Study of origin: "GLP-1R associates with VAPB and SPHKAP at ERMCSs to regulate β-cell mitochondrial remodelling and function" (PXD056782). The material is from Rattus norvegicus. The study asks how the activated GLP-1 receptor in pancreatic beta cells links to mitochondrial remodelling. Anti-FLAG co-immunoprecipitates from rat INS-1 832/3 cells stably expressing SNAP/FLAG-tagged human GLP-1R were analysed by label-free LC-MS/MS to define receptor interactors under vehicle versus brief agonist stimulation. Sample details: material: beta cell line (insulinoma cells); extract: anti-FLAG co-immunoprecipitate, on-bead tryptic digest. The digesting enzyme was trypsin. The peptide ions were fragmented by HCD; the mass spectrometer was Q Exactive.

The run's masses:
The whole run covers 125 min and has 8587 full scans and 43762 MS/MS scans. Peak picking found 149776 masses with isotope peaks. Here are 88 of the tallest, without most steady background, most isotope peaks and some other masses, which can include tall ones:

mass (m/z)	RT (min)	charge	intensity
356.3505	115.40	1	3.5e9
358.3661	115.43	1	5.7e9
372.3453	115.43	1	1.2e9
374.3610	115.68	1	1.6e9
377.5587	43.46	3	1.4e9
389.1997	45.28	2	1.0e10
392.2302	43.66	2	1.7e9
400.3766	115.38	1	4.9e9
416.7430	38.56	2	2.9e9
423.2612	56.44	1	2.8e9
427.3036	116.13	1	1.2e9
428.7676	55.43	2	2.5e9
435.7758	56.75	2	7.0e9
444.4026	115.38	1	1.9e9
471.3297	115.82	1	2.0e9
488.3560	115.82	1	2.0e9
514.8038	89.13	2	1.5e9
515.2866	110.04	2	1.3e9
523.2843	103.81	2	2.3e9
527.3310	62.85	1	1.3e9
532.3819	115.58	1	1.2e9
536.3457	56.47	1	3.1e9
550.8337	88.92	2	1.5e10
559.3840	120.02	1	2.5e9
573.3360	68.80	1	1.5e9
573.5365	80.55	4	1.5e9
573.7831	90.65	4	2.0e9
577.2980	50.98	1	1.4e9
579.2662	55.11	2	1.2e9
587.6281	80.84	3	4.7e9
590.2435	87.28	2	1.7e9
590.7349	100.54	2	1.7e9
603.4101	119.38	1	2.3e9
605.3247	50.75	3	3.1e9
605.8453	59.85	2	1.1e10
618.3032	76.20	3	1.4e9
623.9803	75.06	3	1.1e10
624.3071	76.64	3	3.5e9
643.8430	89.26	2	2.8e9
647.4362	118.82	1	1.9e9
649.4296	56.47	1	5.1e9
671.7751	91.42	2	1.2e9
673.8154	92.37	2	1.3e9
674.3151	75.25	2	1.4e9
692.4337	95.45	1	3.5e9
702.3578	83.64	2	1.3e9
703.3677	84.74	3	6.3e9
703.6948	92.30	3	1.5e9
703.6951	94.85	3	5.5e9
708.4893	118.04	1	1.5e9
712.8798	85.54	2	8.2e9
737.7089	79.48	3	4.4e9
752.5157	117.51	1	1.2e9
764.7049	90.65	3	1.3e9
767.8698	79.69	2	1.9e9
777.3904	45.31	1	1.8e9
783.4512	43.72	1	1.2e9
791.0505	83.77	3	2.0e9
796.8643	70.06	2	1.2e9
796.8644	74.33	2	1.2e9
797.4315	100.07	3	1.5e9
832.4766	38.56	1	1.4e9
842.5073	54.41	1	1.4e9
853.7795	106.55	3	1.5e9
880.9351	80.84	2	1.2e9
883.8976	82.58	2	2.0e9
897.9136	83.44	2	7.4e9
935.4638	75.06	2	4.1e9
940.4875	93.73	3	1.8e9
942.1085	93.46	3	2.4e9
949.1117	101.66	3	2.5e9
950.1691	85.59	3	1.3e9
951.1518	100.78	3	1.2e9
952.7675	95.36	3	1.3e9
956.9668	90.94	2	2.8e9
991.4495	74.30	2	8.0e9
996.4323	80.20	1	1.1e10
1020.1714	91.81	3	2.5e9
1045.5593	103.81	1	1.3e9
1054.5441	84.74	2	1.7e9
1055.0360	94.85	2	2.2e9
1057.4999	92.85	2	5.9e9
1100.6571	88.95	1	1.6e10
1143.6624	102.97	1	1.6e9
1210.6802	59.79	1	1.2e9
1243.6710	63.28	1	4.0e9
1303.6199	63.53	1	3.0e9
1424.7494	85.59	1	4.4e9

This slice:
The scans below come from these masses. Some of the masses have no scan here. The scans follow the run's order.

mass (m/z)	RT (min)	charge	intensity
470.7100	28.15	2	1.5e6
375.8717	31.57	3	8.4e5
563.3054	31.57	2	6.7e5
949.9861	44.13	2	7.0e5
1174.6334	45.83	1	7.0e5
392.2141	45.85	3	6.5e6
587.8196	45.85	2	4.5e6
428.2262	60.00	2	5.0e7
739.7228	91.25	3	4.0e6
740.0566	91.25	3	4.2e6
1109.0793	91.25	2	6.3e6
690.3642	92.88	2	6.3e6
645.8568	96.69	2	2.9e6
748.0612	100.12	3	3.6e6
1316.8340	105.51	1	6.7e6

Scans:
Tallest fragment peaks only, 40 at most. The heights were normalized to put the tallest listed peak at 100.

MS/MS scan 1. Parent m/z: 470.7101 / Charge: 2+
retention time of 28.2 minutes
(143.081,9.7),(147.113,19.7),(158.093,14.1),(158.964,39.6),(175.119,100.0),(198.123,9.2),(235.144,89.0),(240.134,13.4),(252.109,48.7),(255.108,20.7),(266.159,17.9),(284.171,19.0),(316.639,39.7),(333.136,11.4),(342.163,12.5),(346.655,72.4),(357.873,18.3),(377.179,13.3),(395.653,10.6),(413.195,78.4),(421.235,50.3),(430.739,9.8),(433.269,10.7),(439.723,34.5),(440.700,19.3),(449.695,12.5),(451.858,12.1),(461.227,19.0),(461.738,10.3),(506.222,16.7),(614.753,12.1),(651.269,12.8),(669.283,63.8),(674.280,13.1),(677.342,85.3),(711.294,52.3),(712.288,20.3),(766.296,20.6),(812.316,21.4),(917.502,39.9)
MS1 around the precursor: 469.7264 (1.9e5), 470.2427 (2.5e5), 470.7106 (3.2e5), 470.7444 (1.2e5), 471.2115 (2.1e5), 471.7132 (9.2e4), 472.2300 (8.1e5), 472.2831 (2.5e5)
Matched peaks:
| m/z | ion |
|---|---|
| 158.093 | y1-17 |
| 175.119 | y1 |
| 255.108 | b2-17 |
| 377.179 | y3 |
| 413.195 | y6^2+ |
| 506.222 | y4 |
| 651.269 | b5 |
| 669.283 | y5 |
| 766.296 | b6 |
Top candidate: DRYESDR 99%

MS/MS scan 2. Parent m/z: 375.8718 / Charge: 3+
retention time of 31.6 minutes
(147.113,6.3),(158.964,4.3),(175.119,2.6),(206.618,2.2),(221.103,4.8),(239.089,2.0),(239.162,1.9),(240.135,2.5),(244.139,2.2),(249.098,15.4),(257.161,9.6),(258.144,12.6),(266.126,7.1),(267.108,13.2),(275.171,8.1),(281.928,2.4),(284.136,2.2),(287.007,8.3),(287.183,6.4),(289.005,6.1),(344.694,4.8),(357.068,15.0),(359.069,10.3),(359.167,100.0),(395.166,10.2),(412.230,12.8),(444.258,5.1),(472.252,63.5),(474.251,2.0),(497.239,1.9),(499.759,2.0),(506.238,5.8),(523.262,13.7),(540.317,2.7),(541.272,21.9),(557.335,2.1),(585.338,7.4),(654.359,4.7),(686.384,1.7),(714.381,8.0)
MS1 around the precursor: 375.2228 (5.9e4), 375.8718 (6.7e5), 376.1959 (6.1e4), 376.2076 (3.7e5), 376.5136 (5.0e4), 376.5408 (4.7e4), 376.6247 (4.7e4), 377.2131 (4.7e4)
Matched peaks:
| m/z | ion |
|---|---|
| 147.113 | y1 |
| 206.618 | y3^2+ |
| 244.139 | b2 |
| 249.098 | EH-18 internal |
| 257.161 | y2-18 |
| 258.144 | y2-17 |
| 266.126 | HQ internal |
| 267.108 | EH internal |
| 275.171 | y2 |
| 359.167 | b3 |
| 395.166 | EHQ internal |
| 412.230 | y3 |
| 444.258 | a4 |
| 472.252 | b4 |
| 523.262 | y4-18 |
| 541.272 | y4 |
| 585.338 | b5 |
| 654.359 | y5 |
| 686.384 | a6 |
| 714.381 | b6 |
Top candidate: RSDLIEHQK 99%

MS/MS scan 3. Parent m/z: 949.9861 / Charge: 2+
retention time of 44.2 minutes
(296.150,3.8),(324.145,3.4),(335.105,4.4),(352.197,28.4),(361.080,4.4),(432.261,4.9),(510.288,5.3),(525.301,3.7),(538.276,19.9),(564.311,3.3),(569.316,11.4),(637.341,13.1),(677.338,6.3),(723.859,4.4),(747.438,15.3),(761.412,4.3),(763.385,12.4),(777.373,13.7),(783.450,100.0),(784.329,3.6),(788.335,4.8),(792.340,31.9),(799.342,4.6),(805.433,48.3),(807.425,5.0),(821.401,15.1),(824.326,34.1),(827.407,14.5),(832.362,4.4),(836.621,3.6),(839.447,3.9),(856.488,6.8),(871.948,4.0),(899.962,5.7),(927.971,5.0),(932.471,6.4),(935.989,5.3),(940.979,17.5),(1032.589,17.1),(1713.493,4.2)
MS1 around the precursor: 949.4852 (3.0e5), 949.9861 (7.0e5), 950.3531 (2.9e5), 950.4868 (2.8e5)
Matched peaks: no ion series assigned
Top candidate: no confident match

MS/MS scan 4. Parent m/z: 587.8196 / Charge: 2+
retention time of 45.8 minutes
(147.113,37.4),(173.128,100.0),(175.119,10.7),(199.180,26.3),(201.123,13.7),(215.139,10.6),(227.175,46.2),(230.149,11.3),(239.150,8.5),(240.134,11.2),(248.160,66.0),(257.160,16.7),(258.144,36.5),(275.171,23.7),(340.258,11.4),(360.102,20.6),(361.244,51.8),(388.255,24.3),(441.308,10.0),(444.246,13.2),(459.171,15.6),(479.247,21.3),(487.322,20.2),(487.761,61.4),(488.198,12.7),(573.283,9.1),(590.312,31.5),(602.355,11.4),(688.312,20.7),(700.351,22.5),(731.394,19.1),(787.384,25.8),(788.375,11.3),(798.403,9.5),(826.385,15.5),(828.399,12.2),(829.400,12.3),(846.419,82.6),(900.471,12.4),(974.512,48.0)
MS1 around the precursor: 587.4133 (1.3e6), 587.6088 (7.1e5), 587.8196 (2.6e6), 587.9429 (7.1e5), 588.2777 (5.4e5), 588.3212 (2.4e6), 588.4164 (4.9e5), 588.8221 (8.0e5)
Matched peaks:
| m/z | ion |
|---|---|
| 147.113 | y1 |
| 173.128 | a2 |
| 201.123 | b2 |
| 257.160 | y2-18 |
| 258.144 | y2-17 |
| 275.171 | y2 |
| 360.102 | DED internal |
| 388.255 | y3 |
| 444.246 | b4 |
| 459.171 | DEDV internal |
| 479.247 | y8-17^2+ |
| 487.322 | y4 |
| 487.761 | y8^2+ |
| 488.198 | KDED internal |
| 573.283 | b5 |
| 602.355 | y5 |
| 688.312 | b6 |
| 731.394 | y6 |
| 787.384 | b7 |
| 828.399 | y7-18 |
| 829.400 | y7-17 |
| 846.419 | y7 |
| 900.471 | b8 |
| 974.512 | y8 |
Top candidate: SLKDEDVLQK 99%

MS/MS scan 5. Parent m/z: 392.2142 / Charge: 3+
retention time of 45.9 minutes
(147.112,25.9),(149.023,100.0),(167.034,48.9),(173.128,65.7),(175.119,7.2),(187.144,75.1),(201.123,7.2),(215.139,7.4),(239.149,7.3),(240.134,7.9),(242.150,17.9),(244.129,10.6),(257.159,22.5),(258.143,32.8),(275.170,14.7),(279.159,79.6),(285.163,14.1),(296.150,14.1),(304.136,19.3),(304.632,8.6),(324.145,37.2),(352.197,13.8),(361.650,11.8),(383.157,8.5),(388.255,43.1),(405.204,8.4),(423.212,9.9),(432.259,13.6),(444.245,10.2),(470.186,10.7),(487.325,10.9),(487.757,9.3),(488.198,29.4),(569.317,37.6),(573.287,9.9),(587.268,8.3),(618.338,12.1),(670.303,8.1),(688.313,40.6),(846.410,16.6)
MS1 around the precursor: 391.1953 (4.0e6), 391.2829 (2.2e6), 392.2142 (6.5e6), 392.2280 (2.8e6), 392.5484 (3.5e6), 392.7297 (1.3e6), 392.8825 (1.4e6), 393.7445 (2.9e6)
Same neutral mass as scan 4, in a different charge state and at about the same time. Recurring here: scan 4's b4, b5, b6, y1, y2, y3, y4 and y8^2+.
Matched peaks:
| m/z | ion |
|---|---|
| 147.112 | y1 |
| 173.128 | a2 |
| 201.123 | b2 |
| 257.159 | y2-18 |
| 258.143 | y2-17 |
| 275.170 | y2 |
| 388.255 | y3 |
| 444.245 | b4 |
| 487.325 | y4 |
| 487.757 | y8^2+ |
| 488.198 | KDED internal |
| 573.287 | b5 |
| 670.303 | b6-18 |
| 688.313 | b6 |
Top candidate: SLKDEDVLQK 99%

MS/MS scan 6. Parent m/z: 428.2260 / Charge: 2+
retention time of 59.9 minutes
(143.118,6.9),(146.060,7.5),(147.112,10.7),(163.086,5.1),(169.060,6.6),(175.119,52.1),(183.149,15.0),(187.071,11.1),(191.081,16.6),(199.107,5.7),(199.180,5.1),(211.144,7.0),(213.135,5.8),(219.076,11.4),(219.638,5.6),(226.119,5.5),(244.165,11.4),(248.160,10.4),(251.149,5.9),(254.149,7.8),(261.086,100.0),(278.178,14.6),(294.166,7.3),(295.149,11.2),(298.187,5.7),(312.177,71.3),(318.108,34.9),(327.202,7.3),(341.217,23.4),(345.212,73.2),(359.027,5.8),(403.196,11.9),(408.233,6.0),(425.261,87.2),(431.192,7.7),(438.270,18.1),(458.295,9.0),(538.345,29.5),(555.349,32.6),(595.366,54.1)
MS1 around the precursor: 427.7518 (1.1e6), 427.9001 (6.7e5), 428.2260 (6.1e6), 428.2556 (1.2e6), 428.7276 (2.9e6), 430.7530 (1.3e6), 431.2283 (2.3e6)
Matched peaks:
| m/z | ion |
|---|---|
| 147.112 | y1 |
| 248.160 | y2 |
| 261.086 | b2 |
| 298.187 | y5^2+ |
| 327.202 | y3-18 |
| 345.212 | y3 |
| 458.295 | y4 |
| 595.366 | y5 |
Top candidate: MEHLPTK 35%; alternatively none of these 65%

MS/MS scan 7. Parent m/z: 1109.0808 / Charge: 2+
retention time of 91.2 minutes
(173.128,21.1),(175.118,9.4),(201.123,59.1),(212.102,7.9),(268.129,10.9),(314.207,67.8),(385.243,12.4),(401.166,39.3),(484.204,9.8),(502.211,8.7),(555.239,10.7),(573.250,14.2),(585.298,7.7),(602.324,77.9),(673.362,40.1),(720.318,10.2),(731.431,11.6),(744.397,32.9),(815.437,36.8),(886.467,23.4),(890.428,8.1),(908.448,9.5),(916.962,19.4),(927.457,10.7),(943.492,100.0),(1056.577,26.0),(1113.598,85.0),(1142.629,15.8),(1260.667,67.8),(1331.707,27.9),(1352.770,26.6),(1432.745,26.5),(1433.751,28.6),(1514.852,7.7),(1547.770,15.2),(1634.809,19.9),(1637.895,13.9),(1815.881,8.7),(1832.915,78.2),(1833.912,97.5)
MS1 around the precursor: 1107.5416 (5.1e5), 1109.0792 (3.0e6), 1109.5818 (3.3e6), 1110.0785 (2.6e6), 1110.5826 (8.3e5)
Matched peaks:
| m/z | ion |
|---|---|
| 173.128 | a2 |
| 175.118 | y1 |
| 201.123 | b2 |
| 314.207 | b3 |
| 385.243 | b4 |
| 401.166 | PTSD internal |
| 502.211 | PTSDT internal |
| 573.250 | PTSDTA internal |
| 585.298 | y6-17 |
| 602.324 | y6 |
| 673.362 | y7 |
| 744.397 | y8 |
| 815.437 | y9 |
| 908.448 | y20-17^2+ |
| 916.962 | y20^2+ |
| 943.492 | y11 |
| 1056.577 | y12 |
| 1113.598 | y13 |
| 1260.667 | y14 |
| 1432.745 | y16 |
| 1433.751 | y16 13C |
| 1547.770 | y17 |
| 1634.809 | y18 |
| 1815.881 | y20-17 |
| 1832.915 | y20 |
| 1833.912 | y20 13C |
Top candidate: SLLAPTSDTAFGLGAAAAPTSAAR 99%

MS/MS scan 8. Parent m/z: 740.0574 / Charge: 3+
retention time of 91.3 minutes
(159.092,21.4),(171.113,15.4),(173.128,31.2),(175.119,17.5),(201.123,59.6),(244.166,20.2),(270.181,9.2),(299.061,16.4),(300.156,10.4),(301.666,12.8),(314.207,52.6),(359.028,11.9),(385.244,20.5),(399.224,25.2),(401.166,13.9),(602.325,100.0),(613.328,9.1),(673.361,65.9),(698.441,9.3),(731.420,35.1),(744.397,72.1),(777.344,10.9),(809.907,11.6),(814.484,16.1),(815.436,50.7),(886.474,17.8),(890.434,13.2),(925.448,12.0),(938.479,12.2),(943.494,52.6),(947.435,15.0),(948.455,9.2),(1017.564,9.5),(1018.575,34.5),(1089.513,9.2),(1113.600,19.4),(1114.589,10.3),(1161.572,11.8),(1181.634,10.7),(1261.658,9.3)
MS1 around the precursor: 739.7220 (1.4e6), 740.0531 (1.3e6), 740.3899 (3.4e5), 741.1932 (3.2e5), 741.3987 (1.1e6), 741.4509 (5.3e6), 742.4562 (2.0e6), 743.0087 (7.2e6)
Matched peaks:
| m/z | ion |
|---|---|
| 171.113 | GL internal |
| 173.128 | a2 |
| 175.119 | y1 |
| 201.123 | b2 |
| 301.666 | y6^2+ |
| 314.207 | b3 |
| 385.244 | b4 |
| 401.166 | PTSD internal |
| 602.325 | y6 |
| 673.361 | y7 |
| 744.397 | y8 |
| 815.436 | y9 |
| 886.474 | y10 |
| 943.494 | y11 |
| 1113.600 | y13 |
| 1161.572 | b12 |
Top candidate: SLLAPTSDTAFGLGAAAAPTSAAR selected as M+1 99%

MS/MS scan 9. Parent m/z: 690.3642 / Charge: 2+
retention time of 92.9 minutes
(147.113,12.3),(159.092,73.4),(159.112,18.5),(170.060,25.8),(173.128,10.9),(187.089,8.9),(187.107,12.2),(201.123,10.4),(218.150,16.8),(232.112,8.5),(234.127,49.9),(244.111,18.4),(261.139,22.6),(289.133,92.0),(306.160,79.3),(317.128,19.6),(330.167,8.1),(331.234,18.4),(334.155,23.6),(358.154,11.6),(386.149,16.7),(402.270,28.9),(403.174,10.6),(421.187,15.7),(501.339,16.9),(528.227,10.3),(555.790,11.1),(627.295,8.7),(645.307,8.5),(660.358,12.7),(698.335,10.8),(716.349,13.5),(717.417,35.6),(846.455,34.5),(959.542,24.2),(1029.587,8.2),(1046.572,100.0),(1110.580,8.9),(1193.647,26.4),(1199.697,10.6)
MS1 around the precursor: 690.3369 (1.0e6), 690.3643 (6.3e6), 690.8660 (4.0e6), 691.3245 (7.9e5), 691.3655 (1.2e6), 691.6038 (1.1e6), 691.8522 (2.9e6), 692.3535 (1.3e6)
Matched peaks:
| m/z | ion |
|---|---|
| 147.113 | y1 |
| 159.092 | W immonium |
| 201.123 | y2-17 |
| 218.150 | y2 |
| 306.160 | a2 |
| 330.167 | SLE internal |
| 331.234 | y3 |
| 334.155 | b2 |
| 402.270 | y4 |
| 403.174 | b3-18 |
| 421.187 | b3 |
| 501.339 | y5 |
| 645.307 | b5-18 |
| 717.417 | y7 |
| 846.455 | y8 |
| 959.542 | y9 |
| 1046.572 | y10 |
| 1193.647 | y11 |
Top candidate: WFSLESEVALAK 99%

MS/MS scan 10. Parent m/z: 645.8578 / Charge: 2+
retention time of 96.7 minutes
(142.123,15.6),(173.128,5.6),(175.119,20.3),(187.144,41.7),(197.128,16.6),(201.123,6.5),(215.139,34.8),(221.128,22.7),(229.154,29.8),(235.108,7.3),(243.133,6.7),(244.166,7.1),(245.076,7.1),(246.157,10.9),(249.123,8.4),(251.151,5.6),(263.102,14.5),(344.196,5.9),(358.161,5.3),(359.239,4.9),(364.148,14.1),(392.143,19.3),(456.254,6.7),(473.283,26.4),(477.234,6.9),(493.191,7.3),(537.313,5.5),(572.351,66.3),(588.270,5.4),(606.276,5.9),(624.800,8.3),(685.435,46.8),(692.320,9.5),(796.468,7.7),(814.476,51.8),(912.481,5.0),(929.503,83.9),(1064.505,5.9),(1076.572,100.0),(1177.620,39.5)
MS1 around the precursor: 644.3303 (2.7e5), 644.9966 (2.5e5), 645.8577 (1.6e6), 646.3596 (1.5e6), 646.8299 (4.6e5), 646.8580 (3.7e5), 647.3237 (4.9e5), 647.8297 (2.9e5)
Matched peaks:
| m/z | ion |
|---|---|
| 175.119 | y1 |
| 187.144 | a2 |
| 197.128 | b2-18 |
| 215.139 | b2 |
| 221.128 | TF-28 internal |
| 235.108 | FD-28 internal |
| 243.133 | EI internal |
| 245.076 | DE internal |
| 246.157 | y2 |
| 249.123 | TF internal |
| 263.102 | FD internal |
| 344.196 | b3-18 |
| 358.161 | DEI internal |
| 359.239 | y3 |
| 364.148 | TFD internal |
| 392.143 | FDE internal |
| 456.254 | y4-17 |
| 473.283 | y4 |
| 477.234 | b4 |
| 493.191 | TFDE internal |
| 572.351 | y5 |
| 588.270 | b5-18 |
| 606.276 | b5 |
| 685.435 | y6 |
| 796.468 | y7-18 |
| 814.476 | y7 |
| 912.481 | y8-17 |
| 929.503 | y8 |
| 1076.572 | y9 |
| 1177.620 | y10 |
Top candidate: ITFDEIVNIAR 99%

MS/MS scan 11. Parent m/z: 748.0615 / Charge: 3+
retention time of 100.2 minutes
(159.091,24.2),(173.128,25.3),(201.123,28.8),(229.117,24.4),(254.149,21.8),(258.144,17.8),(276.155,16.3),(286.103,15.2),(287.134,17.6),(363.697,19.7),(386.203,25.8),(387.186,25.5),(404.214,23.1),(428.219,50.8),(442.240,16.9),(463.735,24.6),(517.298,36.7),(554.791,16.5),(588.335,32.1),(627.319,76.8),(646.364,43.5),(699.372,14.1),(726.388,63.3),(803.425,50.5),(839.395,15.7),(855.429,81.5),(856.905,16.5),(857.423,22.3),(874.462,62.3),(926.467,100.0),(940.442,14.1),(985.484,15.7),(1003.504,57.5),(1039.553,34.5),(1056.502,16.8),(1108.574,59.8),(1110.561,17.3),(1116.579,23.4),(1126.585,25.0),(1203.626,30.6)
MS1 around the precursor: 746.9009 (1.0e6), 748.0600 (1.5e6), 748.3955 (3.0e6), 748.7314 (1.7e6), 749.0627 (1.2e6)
Matched peaks:
| m/z | ion |
|---|---|
| 173.128 | LS-28 internal |
| 201.123 | LS internal |
| 229.117 | VE internal |
| 258.144 | y2-18 |
| 276.155 | y2 |
| 287.134 | ASQ internal |
| 363.697 | b6^2+ |
| 386.203 | y3-18 |
| 387.186 | y3-17 |
| 404.214 | y3 |
| 428.219 | b7^2+ |
| 442.240 | b3 |
| 463.735 | b8^2+ |
| 517.298 | y4 |
| 554.791 | b10-18^2+ |
| 588.335 | y5 |
| 627.319 | b5 |
| 699.372 | y6-17 |
| 726.388 | b6 |
| 803.425 | y7 |
| 855.429 | b7 |
| 874.462 | y8 |
| 926.467 | b8 |
| 985.484 | y9-18 |
| 1003.504 | y9 |
| 1039.553 | b9 |
| 1108.574 | b10-18 |
| 1116.579 | y10 |
| 1126.585 | b10 |
| 1203.626 | y11 |
Top candidate: (+43.01)-RLEGQVEALSLEASQALQEK 85%; alternatively none of these 15%

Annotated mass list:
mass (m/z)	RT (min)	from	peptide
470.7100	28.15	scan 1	DRYESDR
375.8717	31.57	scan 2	RSDLIEHQK
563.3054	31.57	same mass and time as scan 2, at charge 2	RSDLIEHQK
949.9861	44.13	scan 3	unlabelled
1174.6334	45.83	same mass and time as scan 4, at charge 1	SLKDEDVLQK
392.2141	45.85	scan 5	SLKDEDVLQK
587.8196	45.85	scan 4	SLKDEDVLQK
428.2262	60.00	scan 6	MEHLPTK (only a guess)
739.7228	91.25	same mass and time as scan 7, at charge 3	SLLAPTSDTAFGLGAAAAPTSAAR
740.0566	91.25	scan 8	SLLAPTSDTAFGLGAAAAPTSAAR selected as M+1
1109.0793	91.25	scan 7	SLLAPTSDTAFGLGAAAAPTSAAR
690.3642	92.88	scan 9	WFSLESEVALAK
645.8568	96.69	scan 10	ITFDEIVNIAR
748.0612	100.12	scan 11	(+43.01)-RLEGQVEALSLEASQALQEK
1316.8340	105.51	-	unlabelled